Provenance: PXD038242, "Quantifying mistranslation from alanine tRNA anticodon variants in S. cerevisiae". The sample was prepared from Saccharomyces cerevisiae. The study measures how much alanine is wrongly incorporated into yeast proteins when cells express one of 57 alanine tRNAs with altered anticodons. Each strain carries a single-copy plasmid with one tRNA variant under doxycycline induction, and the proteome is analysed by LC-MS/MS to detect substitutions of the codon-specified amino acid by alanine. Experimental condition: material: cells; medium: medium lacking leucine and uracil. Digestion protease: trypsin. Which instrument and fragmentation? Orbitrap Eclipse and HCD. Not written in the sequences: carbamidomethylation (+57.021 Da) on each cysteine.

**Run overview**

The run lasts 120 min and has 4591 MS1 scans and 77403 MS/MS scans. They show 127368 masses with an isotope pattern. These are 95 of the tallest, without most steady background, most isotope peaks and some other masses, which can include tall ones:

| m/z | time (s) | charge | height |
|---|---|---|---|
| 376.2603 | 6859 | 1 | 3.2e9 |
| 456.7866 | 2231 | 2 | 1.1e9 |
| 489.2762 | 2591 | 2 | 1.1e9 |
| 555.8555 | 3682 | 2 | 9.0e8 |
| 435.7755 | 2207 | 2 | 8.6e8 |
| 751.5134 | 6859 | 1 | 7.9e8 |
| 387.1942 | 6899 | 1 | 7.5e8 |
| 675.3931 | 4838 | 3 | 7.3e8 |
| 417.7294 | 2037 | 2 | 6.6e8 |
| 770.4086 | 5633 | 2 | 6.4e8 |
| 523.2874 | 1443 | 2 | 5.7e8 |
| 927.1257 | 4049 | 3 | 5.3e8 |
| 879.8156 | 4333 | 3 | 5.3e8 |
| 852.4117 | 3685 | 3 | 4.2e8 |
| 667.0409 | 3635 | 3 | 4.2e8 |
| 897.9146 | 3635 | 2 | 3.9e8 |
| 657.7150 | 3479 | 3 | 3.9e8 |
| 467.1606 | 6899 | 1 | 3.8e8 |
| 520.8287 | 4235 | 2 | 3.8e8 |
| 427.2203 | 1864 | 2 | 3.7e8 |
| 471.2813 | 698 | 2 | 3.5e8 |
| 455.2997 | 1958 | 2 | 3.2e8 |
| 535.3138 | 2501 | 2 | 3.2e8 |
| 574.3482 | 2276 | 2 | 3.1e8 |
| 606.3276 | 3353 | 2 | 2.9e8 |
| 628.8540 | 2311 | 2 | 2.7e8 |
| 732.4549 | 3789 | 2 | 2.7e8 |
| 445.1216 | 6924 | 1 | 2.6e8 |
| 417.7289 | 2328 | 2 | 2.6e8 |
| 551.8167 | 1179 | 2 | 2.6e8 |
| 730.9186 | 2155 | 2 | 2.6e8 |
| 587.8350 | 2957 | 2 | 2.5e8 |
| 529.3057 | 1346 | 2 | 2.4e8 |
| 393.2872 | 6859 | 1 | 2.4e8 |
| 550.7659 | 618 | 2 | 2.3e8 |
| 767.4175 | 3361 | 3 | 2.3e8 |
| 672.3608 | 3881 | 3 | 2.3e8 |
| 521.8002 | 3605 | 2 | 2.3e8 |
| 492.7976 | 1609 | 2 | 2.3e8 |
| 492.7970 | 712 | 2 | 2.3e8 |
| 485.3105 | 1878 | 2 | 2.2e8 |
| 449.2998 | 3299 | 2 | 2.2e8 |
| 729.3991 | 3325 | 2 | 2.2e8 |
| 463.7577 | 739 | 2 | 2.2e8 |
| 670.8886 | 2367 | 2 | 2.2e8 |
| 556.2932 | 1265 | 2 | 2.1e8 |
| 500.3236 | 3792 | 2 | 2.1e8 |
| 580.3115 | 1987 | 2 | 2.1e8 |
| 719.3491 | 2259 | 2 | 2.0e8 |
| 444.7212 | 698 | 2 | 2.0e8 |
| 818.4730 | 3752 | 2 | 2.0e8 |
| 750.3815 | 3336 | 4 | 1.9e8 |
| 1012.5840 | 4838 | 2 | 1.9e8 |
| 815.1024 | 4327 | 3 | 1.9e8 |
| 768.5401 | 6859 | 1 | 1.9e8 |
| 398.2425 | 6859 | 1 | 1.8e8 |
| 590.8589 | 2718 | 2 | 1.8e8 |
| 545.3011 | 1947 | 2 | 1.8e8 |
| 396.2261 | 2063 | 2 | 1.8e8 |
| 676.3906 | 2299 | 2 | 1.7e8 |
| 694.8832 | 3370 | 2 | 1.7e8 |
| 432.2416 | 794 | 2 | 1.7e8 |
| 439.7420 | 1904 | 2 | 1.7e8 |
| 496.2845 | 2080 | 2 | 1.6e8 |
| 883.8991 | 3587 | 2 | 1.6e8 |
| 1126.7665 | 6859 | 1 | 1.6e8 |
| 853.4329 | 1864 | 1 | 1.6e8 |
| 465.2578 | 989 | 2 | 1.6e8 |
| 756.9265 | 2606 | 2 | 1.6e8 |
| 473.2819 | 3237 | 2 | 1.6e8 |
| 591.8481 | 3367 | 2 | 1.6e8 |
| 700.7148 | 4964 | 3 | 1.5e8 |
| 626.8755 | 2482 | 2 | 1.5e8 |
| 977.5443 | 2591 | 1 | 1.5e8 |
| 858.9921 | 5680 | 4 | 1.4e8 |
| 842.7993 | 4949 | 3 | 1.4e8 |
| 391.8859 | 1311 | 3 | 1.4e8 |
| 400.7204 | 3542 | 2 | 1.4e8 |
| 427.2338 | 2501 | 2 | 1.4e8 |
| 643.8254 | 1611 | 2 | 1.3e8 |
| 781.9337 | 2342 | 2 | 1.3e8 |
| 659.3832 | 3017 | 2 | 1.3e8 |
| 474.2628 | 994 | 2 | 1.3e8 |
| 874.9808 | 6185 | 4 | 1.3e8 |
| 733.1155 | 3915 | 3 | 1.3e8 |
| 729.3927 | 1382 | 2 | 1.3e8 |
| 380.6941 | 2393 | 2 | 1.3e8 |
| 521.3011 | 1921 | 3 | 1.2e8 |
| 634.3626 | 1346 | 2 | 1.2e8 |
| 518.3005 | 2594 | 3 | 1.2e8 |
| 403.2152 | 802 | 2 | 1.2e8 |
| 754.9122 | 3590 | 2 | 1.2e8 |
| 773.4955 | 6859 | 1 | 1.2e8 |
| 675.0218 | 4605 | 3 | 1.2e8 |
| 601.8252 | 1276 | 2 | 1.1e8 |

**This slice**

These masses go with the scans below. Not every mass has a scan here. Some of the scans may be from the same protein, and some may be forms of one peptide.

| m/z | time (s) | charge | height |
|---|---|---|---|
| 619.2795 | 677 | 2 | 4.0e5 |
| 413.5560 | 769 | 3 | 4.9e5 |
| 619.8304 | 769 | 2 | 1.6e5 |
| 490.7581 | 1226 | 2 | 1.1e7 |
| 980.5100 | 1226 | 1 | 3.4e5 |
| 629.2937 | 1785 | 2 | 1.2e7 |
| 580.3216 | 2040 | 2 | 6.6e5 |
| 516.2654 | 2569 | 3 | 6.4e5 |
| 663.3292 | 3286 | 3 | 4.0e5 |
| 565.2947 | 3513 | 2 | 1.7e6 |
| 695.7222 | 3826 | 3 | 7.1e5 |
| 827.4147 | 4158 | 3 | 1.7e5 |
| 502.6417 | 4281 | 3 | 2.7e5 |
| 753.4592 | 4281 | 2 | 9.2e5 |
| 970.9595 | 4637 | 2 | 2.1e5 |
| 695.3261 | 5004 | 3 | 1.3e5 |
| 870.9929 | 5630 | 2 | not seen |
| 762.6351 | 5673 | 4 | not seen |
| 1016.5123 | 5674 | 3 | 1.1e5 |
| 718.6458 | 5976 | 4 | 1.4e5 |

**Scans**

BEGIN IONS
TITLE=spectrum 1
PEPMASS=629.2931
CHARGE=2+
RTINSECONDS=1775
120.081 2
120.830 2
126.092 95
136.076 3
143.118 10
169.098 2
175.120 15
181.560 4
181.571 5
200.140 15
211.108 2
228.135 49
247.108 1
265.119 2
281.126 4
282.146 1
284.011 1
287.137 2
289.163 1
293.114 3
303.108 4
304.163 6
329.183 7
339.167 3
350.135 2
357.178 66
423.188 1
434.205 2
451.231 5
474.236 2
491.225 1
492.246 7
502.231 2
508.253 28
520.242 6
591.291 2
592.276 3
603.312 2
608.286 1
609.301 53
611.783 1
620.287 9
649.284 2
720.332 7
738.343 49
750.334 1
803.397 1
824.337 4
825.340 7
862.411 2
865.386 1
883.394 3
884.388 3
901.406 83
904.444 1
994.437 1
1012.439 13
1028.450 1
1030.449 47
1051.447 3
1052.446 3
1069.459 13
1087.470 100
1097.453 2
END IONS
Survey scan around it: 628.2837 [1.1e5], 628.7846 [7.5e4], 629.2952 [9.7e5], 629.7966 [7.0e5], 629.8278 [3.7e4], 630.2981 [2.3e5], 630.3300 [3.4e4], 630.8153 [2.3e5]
Top candidate: K(+42.01)GEYETGFER
Chance of being right: 99%
Source protein: Eukaryotic peptide chain release factor GTP-binding subunit (SUP35, P05453)
Annotated peaks:
175.120,y1
304.163,y2
451.231,y3
508.253,y4
609.301,y5
738.343,y6
901.406,y7
1030.449,y8
1087.470,y9
228.135,b2
357.178,b3
520.242,b4
649.284,b5
750.334,b6
287.137,y2-NH3
434.205,y3-NH3
491.225,y4-NH3
591.291,y5-H2O
592.276,y5-NH3
720.332,y6-H2O
883.394,y7-H2O
884.388,y7-NH3
1012.439,y8-H2O
1069.459,y9-H2O
211.108,b2-NH3
339.167,b3-H2O
502.231,b4-H2O
143.118,a1
200.140,a2
329.183,a3
492.246,a4
620.287,parent-H2O^2+
265.119,EY-CO internal
293.114,EY internal
350.135,GEY internal
120.081,imm. F
126.092,imm. K(ac)-NH3
136.076,imm. Y

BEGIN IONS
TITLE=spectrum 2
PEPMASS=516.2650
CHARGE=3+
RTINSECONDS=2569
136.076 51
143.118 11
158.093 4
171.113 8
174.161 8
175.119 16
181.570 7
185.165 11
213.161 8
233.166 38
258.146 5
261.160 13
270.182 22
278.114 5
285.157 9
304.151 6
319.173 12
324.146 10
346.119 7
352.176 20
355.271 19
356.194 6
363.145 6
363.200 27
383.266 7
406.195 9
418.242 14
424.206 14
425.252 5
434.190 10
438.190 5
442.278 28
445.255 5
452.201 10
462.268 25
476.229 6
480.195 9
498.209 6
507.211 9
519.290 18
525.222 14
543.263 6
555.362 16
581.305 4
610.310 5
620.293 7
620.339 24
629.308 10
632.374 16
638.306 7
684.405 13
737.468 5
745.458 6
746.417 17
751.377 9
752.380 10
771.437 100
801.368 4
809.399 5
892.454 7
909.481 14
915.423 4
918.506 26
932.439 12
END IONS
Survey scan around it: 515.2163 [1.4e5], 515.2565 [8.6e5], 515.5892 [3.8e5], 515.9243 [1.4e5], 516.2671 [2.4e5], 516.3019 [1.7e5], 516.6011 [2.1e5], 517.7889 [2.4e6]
Top candidate: HWNSIYNK(+42.01)VSTR
Chance of being right: 99%
Source protein: Peroxisomal protein 2 (PXP2, P47148)
Annotated peaks:
175.119,y1
363.200,y3
462.268,y4
632.374,y5
746.417,y6
909.481,y7
324.146,b2
438.190,b3
525.222,b4
638.306,b5
801.368,b6
543.263,b8^2+
158.093,y1-NH3
892.454,y7-NH3
507.211,b4-H2O
620.293,b5-H2O
610.310,a5
136.076,imm. Y
143.118,imm. K(ac)

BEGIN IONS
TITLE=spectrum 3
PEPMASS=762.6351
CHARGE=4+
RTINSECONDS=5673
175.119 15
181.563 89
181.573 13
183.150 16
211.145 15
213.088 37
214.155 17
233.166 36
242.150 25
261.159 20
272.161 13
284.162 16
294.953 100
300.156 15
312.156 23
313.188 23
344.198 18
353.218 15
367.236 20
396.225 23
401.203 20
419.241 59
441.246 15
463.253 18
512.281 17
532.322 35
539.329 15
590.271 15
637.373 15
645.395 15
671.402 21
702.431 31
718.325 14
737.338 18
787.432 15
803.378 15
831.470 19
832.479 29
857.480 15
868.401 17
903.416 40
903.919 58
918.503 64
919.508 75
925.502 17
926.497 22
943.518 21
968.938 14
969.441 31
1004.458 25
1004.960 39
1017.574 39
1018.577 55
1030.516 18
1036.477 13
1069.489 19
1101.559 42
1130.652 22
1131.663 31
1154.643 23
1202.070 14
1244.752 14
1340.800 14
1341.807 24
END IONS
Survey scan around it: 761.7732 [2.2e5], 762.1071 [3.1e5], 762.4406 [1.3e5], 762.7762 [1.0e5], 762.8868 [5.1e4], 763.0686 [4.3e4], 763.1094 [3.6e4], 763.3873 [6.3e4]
Top candidate: FILTK(+42.01)PGLQAMAEK(+42.01)FDHK(+42.01)EFGTCPR
Chance of being right: 40%
Source protein: Casein kinase II subunit beta (CKB1, P43639), if the peptide is right
Annotated peaks:
175.119,y1
590.271,y5
737.338,y6
1036.477,y8
718.325,y11^2+
803.378,y12^2+
903.416,y14^2+
968.938,y15^2+
1004.458,y16^2+
1202.070,y20^2+
261.159,b2
645.395,b5
233.166,a2
903.919,y14^2+ 13C
969.441,y15^2+ 13C
1004.960,y16^2+ 13C

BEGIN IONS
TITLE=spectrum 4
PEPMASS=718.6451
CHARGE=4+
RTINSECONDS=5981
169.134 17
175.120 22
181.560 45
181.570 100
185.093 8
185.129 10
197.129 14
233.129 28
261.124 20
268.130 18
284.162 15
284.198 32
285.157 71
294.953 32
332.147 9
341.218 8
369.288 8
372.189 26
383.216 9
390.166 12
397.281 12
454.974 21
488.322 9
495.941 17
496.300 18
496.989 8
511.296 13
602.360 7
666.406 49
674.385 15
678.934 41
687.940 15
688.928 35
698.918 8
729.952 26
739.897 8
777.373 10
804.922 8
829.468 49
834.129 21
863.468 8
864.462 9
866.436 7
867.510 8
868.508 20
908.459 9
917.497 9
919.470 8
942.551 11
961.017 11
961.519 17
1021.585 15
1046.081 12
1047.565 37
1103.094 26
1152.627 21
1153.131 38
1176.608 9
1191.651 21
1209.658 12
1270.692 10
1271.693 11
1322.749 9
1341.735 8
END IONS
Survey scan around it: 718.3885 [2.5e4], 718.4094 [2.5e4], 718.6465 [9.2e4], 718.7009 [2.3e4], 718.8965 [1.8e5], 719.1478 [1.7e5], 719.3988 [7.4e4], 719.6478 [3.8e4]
Top candidate: NK(+42.01)SPVVNK(+42.01)SIIEHAAEQLYGLIHAR
Chance of being right: 90%
Source protein: Casein kinase II subunit beta (CKB1, P43639)
Annotated peaks:
175.120,y1
383.216,y3
496.300,y4
666.406,y6
829.468,y7
942.551,y8
1270.692,y11
1341.735,y12
739.897,y13^2+
917.497,y16^2+
961.017,y17^2+
1046.081,y18^2+
1103.094,y19^2+
1152.627,y20^2+
834.129,y22^3+
285.157,b2
372.189,b3
268.130,b2-NH3
284.162,SPV internal
284.198,GLI internal
961.519,y17^2+ 13C
1153.131,y20^2+ 13C
1271.693,y11 13C

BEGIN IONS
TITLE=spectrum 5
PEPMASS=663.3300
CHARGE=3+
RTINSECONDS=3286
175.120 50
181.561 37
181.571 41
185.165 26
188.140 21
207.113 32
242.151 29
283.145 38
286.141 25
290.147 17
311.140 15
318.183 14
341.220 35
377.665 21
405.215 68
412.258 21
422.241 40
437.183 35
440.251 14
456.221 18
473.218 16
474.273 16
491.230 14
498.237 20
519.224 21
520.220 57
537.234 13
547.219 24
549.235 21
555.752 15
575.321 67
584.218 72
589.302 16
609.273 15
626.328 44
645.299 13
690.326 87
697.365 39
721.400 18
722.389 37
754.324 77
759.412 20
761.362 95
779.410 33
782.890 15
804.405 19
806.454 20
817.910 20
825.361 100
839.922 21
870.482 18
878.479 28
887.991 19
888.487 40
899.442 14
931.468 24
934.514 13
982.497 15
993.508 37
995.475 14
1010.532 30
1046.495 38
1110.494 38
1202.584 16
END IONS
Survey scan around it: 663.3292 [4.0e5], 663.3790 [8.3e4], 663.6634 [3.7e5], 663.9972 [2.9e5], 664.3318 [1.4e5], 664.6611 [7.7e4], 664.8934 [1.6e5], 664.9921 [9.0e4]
Top candidate: unassigned

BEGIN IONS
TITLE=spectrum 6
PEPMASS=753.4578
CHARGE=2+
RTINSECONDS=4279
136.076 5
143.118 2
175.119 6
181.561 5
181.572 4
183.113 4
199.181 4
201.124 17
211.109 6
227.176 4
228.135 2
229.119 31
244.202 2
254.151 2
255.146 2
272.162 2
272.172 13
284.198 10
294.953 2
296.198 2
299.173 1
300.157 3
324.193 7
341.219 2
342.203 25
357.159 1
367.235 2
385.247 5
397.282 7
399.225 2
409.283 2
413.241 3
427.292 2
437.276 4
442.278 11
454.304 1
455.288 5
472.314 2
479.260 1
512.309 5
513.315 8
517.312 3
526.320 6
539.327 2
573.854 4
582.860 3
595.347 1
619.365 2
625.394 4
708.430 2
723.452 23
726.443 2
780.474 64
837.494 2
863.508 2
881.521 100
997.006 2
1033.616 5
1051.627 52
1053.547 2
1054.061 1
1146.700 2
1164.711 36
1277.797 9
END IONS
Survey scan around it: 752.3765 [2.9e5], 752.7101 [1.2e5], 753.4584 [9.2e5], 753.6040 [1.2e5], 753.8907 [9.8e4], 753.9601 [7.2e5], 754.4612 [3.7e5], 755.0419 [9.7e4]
Top candidate: EVILK(+42.01)TGPLAGLPR
Chance of being right: 99%
Source protein: Peroxisomal protein 2 (PXP2, P47148)
Annotated peaks:
175.119,y1
272.172,y2
442.278,y4
513.315,y5
723.452,y7
780.474,y8
881.521,y9
1051.627,y10
526.320,y10^2+
1164.711,y11
582.860,y11^2+
1277.797,y12
229.119,b2
342.203,b3
455.288,b4
625.394,b5
726.443,b6
255.146,y2-NH3
863.508,y9-H2O
1033.616,y10-H2O
517.312,y10-H2O^2+
1146.700,y11-H2O
573.854,y11-H2O^2+
211.109,b2-H2O
324.193,b3-H2O
437.276,b4-H2O
708.430,b6-H2O
201.124,a2
427.292,a4
199.181,IL-CO internal
227.176,IL internal
254.151,K(+42.01)T-H2O internal
272.162,K(+42.01)T internal
284.198,LK(+42.01) internal
367.235,LK(+42.01)T-H2O internal
385.247,LK(+42.01)T internal
397.282,ILK(+42.01) internal
143.118,imm. K(ac)

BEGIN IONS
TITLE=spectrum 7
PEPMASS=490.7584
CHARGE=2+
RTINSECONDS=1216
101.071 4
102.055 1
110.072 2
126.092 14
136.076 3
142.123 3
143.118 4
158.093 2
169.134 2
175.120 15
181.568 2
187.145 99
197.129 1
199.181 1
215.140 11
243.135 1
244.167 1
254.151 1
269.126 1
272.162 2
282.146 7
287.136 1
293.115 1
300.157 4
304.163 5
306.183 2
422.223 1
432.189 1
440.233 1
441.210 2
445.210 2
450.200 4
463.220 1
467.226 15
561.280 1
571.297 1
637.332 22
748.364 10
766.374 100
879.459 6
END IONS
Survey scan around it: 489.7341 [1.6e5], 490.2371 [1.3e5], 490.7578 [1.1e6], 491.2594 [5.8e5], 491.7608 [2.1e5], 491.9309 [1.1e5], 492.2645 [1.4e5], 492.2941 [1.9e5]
Top candidate: TIEK(+42.01)YER
Chance of being right: 99%
Source protein: Eukaryotic peptide chain release factor GTP-binding subunit (SUP35, P05453)
Annotated peaks:
175.120,y1
304.163,y2
467.226,y3
637.332,y4
766.374,y5
879.459,y6
440.233,y6^2+
215.140,b2
158.093,y1-NH3
287.136,y2-NH3
450.200,y3-NH3
748.364,y5-H2O
197.129,b2-H2O
187.145,a2
243.135,IE internal
272.162,EK(+42.01)-CO internal
282.146,EK(+42.01)-H2O internal
293.115,YE internal
300.157,EK(+42.01) internal
445.210,EK(+42.01)Y-H2O internal
463.220,EK(+42.01)Y internal
102.055,imm. E
126.092,imm. K(ac)-NH3
136.076,imm. Y
143.118,imm. K(ac)

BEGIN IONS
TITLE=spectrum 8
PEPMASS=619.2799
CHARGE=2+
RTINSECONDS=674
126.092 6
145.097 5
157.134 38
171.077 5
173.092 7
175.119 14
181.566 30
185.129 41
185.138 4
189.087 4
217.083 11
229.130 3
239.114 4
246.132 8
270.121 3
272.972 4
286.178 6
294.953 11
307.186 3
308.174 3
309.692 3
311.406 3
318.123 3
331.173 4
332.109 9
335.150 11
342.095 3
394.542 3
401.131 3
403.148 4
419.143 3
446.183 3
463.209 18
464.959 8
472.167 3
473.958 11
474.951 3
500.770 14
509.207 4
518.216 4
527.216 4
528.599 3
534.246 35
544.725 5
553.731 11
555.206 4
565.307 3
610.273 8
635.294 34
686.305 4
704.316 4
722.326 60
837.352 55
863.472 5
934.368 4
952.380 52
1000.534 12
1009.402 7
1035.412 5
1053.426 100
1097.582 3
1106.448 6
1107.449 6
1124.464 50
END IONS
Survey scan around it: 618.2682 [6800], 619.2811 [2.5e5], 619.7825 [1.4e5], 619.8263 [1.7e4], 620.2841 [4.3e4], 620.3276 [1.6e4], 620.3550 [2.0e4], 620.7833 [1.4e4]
Top candidate: IATDDSTAQCR
Chance of being right: 99%
Source protein: Ornithine decarboxylase (SPE1, P08432)
Annotated peaks:
175.119,y1
335.150,y2
463.209,y3
534.246,y4
635.294,y5
722.326,y6
837.352,y7
952.380,y8
1053.426,y9
527.216,y9^2+
1124.464,y10
185.129,b2
286.178,b3
704.316,b7
318.123,y2-NH3
446.183,y3-NH3
934.368,y8-H2O
1035.412,y9-H2O
518.216,y9-H2O^2+
1106.448,y10-H2O
1107.449,y10-NH3
553.731,y10-H2O^2+
686.305,b7-H2O
157.134,a2
610.273,parent-H2O^2+
145.097,AT-CO internal
171.077,ST-H2O internal
173.092,AT internal
189.087,ST internal
217.083,TD internal
332.109,TDD internal
403.148,ATDD internal
419.143,TDDS internal

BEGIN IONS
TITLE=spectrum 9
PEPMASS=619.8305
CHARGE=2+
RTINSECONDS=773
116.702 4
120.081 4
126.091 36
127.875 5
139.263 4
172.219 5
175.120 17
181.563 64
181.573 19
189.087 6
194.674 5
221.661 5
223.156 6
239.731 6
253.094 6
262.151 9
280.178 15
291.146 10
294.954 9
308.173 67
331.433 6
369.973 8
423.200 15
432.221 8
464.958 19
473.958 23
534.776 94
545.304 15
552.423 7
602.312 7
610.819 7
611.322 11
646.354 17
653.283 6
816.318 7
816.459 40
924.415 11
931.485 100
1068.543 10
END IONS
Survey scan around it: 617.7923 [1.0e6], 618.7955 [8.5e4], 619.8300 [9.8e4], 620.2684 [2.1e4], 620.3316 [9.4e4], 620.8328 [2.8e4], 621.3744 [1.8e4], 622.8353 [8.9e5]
Top candidate: K(+42.01)HDK(+42.01)TIQER
Chance of being right: 90%
Source protein: Peroxisomal protein 2 (PXP2, P47148)
Annotated peaks:
175.120,y1
432.221,y3
545.304,y4
646.354,y5
816.459,y6
931.485,y7
1068.543,y8
534.776,y8^2+
308.173,b2
423.200,b3
291.146,b2-NH3
280.178,a2
610.819,parent-H2O^2+
611.322,parent-NH3^2+
253.094,HD internal
126.091,imm. K(ac)-NH3

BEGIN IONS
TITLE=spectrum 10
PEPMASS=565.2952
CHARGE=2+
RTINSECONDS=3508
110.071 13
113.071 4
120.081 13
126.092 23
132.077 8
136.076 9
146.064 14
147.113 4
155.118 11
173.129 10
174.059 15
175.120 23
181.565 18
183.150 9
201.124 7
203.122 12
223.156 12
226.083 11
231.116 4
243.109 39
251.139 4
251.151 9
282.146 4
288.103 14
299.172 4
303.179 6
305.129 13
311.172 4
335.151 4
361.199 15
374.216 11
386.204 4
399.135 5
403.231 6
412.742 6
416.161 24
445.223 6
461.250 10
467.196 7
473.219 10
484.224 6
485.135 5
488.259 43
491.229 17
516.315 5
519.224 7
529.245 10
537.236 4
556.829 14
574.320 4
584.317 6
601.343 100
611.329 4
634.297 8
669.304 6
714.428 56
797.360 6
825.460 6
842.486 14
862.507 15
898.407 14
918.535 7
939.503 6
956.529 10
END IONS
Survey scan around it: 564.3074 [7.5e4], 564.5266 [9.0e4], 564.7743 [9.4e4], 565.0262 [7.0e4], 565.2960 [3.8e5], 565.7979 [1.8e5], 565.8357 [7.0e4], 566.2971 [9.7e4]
Top candidate: (+42.01)-MNQILNAQR
Chance of being right: 99%
Source protein: Peroxisomal protein 2 (PXP2, P47148)
Annotated peaks:
175.120,y1
303.179,y2
374.216,y3
488.259,y4
601.343,y5
714.428,y6
842.486,y7
956.529,y8
174.059,b1
288.103,b2
416.161,b3
529.245,b4
584.317,y5-NH3
825.460,y7-NH3
939.503,y8-NH3
399.135,b3-NH3
146.064,a1
243.109,NQ internal
299.172,LNA internal

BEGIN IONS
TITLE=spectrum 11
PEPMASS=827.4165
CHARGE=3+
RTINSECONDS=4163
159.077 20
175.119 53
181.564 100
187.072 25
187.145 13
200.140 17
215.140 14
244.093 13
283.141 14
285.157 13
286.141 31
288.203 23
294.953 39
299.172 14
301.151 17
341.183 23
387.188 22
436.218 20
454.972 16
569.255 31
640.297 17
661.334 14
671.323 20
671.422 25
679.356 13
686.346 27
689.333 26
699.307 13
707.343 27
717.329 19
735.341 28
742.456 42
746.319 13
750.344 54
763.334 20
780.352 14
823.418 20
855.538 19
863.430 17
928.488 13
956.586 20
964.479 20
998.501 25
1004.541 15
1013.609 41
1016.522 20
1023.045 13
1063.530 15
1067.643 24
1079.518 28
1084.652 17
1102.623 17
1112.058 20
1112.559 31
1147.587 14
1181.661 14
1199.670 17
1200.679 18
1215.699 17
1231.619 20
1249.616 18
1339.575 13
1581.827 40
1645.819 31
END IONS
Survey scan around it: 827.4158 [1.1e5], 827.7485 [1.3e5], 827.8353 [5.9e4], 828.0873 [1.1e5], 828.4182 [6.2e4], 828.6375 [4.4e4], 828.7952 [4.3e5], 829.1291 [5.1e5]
Top candidate: ADAGGLVNHPWLK(+42.01)DTLGM(+15.99)EEIR
Chance of being right: 99%
Source protein: Serine/threonine-protein kinase SKY1 (SKY1, Q03656)
Annotated peaks:
175.119,y1
288.203,y2
750.344,y6
863.430,y7
964.479,y8
1079.518,y9
1249.616,y10
1645.819,y13
823.418,y13^2+
998.501,y16^2+
1112.058,y19^2+
1147.587,y20^2+
187.072,b2
1231.619,b12
686.346,y6-CH4SO
1581.827,y13-CH4SO
159.077,a2
244.093,DAG internal
299.172,AGGL internal
387.188,K(+42.01)DT internal
1112.559,y19^2+ 13C

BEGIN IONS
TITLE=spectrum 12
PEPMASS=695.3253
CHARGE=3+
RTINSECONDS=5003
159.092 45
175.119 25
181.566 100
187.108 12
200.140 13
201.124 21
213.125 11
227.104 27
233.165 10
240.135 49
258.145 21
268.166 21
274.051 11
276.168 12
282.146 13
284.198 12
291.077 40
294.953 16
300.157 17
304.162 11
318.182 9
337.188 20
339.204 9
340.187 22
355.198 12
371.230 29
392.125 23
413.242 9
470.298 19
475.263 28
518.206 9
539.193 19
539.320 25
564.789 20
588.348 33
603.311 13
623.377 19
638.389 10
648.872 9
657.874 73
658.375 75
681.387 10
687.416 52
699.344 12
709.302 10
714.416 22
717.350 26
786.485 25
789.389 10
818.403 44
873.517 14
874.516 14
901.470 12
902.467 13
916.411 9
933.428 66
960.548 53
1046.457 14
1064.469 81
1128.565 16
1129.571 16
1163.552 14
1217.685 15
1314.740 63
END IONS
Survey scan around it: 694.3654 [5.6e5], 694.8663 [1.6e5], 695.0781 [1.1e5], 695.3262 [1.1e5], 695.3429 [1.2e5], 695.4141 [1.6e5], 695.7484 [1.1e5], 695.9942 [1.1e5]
Top candidate: QGWYLSWVMDTNK(+42.01)EER
Chance of being right: 99%
Source protein: Eukaryotic peptide chain release factor GTP-binding subunit (SUP35, P05453)
Annotated peaks:
175.119,y1
304.162,y2
603.311,y4
717.350,y5
818.403,y6
933.428,y7
1064.469,y8
699.344,y5-H2O
916.411,y7-NH3
1046.457,y8-H2O
518.206,b4-NH3
159.092,imm. W

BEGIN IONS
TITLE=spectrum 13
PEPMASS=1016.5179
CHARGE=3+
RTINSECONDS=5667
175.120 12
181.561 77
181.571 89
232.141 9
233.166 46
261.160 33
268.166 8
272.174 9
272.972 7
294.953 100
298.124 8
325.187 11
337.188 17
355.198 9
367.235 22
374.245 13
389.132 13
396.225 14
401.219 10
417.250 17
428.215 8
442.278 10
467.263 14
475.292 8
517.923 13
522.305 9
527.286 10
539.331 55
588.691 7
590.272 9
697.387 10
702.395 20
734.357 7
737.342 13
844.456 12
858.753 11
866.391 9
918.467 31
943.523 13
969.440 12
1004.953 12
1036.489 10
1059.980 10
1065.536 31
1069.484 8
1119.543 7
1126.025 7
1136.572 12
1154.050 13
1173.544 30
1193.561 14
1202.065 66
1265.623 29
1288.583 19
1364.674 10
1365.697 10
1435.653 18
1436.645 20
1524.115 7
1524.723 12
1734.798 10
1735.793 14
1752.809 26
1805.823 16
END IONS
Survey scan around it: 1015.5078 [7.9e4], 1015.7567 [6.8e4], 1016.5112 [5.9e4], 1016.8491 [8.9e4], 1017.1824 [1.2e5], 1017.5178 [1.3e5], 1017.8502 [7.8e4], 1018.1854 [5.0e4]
Top candidate: FILTK(+42.01)PGLQAMAEK(+42.01)FDHK(+42.01)EFGTCPR
Chance of being right: 90%
Source protein: Casein kinase II subunit beta (CKB1, P43639)
Annotated peaks:
175.120,y1
272.174,y2
590.272,y5
737.342,y6
866.391,y7
1036.489,y8
1173.544,y9
1288.583,y10
1435.653,y11
1734.798,y13
1805.823,y14
1202.065,y20^2+
261.160,b2
374.245,b3
475.292,b4
1059.980,y17-NH3^2+
1193.561,y20-NH3^2+
233.166,a2
268.166,PGL internal
325.187,K(+42.01)PG internal
396.225,PGLQ internal
467.263,PGLQA internal
1436.645,y11 13C
1735.793,y13 13C

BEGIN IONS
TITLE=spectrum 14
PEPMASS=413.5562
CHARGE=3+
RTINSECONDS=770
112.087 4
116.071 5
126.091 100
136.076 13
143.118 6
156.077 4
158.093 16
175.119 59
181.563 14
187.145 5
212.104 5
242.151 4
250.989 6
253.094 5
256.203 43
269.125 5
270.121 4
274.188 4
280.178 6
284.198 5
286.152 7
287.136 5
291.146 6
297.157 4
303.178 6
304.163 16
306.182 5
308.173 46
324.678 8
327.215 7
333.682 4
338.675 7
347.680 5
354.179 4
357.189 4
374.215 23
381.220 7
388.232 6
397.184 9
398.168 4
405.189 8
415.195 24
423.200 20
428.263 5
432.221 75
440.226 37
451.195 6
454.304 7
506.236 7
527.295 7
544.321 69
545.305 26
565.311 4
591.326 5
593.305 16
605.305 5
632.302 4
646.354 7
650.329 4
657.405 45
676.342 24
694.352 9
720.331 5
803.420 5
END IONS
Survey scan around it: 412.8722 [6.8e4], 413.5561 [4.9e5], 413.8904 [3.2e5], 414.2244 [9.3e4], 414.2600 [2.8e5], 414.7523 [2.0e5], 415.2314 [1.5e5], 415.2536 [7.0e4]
The same neutral mass as scan 9, at another charge and at about the same time. Shared peaks include that scan's b2, b3, y1, y3, y4 and y5.
Top candidate: K(+42.01)HDK(+42.01)TIQER
Chance of being right: 90%
Source protein: Peroxisomal protein 2 (PXP2, P47148)
Annotated peaks:
175.119,y1
304.163,y2
432.221,y3
545.305,y4
646.354,y5
308.173,b2
423.200,b3
212.104,b3^2+
593.305,b4
297.157,b4^2+
694.352,b5
347.680,b5^2+
158.093,y1-NH3
286.152,y2-H2O
287.136,y2-NH3
415.195,y3-NH3
527.295,y4-H2O
291.146,b2-NH3
405.189,b3-H2O
676.342,b5-H2O
338.675,b5-H2O^2+
143.118,a1
280.178,a2
565.311,a4
242.151,IQ internal
253.094,HD internal
112.087,imm. R-NH3
126.091,imm. K(ac)-NH3

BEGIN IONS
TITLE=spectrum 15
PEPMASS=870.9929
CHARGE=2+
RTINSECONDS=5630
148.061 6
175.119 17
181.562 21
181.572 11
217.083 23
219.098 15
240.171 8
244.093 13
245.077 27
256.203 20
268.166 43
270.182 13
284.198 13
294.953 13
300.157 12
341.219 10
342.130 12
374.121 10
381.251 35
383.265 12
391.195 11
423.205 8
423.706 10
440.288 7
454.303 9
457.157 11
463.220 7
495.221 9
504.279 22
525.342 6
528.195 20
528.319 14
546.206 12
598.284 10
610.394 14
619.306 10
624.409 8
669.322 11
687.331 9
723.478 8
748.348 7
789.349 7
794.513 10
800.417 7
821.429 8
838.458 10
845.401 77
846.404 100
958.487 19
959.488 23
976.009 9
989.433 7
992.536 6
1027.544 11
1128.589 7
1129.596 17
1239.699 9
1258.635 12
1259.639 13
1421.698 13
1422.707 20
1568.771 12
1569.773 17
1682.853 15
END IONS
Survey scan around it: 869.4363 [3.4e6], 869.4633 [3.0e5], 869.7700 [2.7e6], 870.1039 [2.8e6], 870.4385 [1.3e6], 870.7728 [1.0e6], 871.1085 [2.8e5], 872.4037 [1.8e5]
Top candidate: DQGTTIAIGK(+42.01)IVK(+42.01)IAE
Chance of being right: 40%
Source protein: Eukaryotic peptide chain release factor GTP-binding subunit (SUP35, P05453), if the peptide is right
Annotated peaks:
148.061,y1
219.098,y2
244.093,b2
687.331,b7
800.417,b8
1027.544,b10
1239.699,b12
598.284,b6-H2O
669.322,b7-H2O

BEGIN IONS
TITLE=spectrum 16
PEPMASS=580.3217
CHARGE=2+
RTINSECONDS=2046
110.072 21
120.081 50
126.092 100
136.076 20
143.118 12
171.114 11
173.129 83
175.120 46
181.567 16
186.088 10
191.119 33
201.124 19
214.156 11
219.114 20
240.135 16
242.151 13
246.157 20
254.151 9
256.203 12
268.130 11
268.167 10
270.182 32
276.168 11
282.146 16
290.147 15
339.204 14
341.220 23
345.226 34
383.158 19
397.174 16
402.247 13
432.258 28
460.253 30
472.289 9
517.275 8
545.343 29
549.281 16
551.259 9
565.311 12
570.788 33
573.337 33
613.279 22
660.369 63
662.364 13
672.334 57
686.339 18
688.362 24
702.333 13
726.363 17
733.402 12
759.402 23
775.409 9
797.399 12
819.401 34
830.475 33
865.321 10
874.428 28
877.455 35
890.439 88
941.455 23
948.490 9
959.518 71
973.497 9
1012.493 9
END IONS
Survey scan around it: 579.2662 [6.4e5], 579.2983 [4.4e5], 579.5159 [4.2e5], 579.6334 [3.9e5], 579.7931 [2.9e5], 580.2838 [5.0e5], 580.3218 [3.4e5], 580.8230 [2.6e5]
Top candidate: SIEK(+42.01)DLSK(+42.01)R
Chance of being right: 90%
Source protein: Serine/threonine-protein kinase SKY1 (SKY1, Q03656)
Annotated peaks:
175.120,y1
345.226,y2
432.258,y3
545.343,y4
660.369,y5
830.475,y6
959.518,y7
201.124,b2
797.399,b7-H2O
173.129,a2
126.092,imm. K(ac)-NH3
143.118,imm. K(ac)

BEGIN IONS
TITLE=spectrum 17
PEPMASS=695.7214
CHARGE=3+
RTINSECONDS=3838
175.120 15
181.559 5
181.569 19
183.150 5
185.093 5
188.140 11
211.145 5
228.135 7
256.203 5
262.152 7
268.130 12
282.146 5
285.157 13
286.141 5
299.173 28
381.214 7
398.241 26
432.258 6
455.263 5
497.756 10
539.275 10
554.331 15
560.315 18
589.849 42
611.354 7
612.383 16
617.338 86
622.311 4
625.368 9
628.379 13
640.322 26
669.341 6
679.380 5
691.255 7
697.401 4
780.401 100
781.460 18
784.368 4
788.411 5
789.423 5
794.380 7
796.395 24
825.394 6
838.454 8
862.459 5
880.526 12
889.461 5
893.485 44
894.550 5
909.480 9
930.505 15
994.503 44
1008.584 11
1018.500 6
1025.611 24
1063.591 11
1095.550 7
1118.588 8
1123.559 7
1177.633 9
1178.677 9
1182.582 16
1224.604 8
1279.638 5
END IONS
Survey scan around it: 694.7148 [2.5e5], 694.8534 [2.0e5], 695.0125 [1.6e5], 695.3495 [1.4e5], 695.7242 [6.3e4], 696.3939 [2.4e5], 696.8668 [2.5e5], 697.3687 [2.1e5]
Top candidate: no peptide assigned

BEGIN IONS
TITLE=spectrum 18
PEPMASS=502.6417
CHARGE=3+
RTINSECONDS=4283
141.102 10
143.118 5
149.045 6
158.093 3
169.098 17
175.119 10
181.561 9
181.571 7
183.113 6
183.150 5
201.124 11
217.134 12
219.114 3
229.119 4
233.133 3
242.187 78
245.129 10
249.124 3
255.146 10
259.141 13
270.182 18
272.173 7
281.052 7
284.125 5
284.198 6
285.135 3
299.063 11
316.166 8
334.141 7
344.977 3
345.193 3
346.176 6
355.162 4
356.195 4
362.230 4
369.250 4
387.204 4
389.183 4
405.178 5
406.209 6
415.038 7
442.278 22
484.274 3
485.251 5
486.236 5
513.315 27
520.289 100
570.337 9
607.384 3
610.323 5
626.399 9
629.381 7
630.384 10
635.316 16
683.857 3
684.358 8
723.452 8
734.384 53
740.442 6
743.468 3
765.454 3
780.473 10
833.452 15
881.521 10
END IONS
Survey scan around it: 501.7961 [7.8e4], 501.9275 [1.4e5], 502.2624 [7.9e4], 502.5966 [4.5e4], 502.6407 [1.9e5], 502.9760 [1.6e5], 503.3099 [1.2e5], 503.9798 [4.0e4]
The same neutral mass as scan 6, at another charge and at about the same time. The peaks in common include scan 6's b2, y1, y2, y4, y5, y7, y8 and y9.
Top candidate: EVILK(+42.01)TGPLAGLPR
Chance of being right: 98%
Source protein: Peroxisomal protein 2 (PXP2, P47148)
Annotated peaks:
175.119,y1
272.173,y2
442.278,y4
513.315,y5
626.399,y6
723.452,y7
362.230,y7^2+
780.473,y8
881.521,y9
229.119,b2
158.093,y1-NH3
255.146,y2-NH3
607.384,b5-H2O
765.454,b7-H2O
201.124,a2
143.118,imm. K(ac)

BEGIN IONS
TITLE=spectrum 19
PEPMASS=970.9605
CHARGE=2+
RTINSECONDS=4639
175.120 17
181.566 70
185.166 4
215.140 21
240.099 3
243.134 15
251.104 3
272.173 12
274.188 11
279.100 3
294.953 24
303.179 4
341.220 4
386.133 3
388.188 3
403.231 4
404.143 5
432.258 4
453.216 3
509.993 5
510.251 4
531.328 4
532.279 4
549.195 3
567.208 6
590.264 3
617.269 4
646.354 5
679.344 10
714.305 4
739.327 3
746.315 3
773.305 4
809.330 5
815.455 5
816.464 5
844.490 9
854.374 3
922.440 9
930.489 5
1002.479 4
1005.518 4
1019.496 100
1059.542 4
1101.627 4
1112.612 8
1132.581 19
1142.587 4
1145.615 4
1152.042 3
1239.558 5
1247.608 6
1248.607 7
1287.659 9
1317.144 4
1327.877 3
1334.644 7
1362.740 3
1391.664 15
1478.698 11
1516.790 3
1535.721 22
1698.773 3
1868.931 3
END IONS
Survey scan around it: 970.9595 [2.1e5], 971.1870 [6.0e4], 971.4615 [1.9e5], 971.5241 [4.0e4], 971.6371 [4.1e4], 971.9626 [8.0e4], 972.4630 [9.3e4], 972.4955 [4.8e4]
Top candidate: ELYGSGSDIPGWFEEVR
Chance of being right: 99%
Source protein: Serine/threonine-protein kinase SKY1 (SKY1, Q03656)
Annotated peaks:
175.120,y1
274.188,y2
403.231,y3
532.279,y4
679.344,y5
922.440,y7
1019.496,y8
510.251,y8^2+
1132.581,y9
1247.608,y10
1334.644,y11
1391.664,y12
1478.698,y13
1535.721,y14
1698.773,y15
243.134,b2
809.330,b8
1002.479,y8-NH3
388.188,b3-H2O
215.140,a2
746.315,PGWFEE internal
1248.607,y10 13C

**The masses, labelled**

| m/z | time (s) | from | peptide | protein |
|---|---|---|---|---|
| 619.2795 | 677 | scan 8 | IATDDSTAQCR | SPE1 |
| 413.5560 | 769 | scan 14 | K(+42.01)HDK(+42.01)TIQER | PXP2 |
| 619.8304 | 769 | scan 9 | K(+42.01)HDK(+42.01)TIQER | PXP2 |
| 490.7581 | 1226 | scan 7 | TIEK(+42.01)YER | SUP35 |
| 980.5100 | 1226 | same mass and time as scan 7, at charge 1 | TIEK(+42.01)YER | SUP35 |
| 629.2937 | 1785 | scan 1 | K(+42.01)GEYETGFER | SUP35 |
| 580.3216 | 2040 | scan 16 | SIEK(+42.01)DLSK(+42.01)R | SKY1 |
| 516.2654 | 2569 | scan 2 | HWNSIYNK(+42.01)VSTR | PXP2 |
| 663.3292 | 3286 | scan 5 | unknown | - |
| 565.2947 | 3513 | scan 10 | (+42.01)-MNQILNAQR | PXP2 |
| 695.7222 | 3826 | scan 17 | unknown | - |
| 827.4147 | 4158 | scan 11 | ADAGGLVNHPWLK(+42.01)DTLGM(+15.99)EEIR | SKY1 |
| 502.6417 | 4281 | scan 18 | EVILK(+42.01)TGPLAGLPR | PXP2 |
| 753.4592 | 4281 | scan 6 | EVILK(+42.01)TGPLAGLPR | PXP2 |
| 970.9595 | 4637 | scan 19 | ELYGSGSDIPGWFEEVR | SKY1 |
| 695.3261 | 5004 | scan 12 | QGWYLSWVMDTNK(+42.01)EER | SUP35 |
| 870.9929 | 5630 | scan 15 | DQGTTIAIGK(+42.01)IVK(+42.01)IAE (only a guess) | SUP35, if the peptide is right |
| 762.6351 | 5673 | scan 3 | FILTK(+42.01)PGLQAMAEK(+42.01)FDHK(+42.01)EFGTCPR (only a guess) | CKB1, if the peptide is right |
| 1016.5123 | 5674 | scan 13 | FILTK(+42.01)PGLQAMAEK(+42.01)FDHK(+42.01)EFGTCPR | CKB1 |
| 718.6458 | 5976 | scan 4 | NK(+42.01)SPVVNK(+42.01)SIIEHAAEQLYGLIHAR | CKB1 |

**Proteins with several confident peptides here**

- Scans 1, 7 and 12: 3 peptides of Eukaryotic peptide chain release factor GTP-binding subunit (SUP35, P05453). These scans cover residues 291-297, 305-320 and 373-382 of its 685 residues. Scan 15 may belong here too.
- Scans 2, 6, 9, 10, 14 and 18: 4 peptides of Peroxisomal protein 2 (PXP2, P47148). These scans cover residues 1-9, 102-115, 159-167 and 177-188 of its 283 residues.
- Scans 4 and 13: 2 peptides of Casein kinase II subunit beta (CKB1, P43639). These scans cover residues 109-158 of its 278 residues. Scan 3 may belong here too.
- Scans 11, 16 and 19: 3 peptides of Serine/threonine-protein kinase SKY1 (SKY1, Q03656). These scans cover residues 366-374, 695-716 and 721-737 of its 742 residues.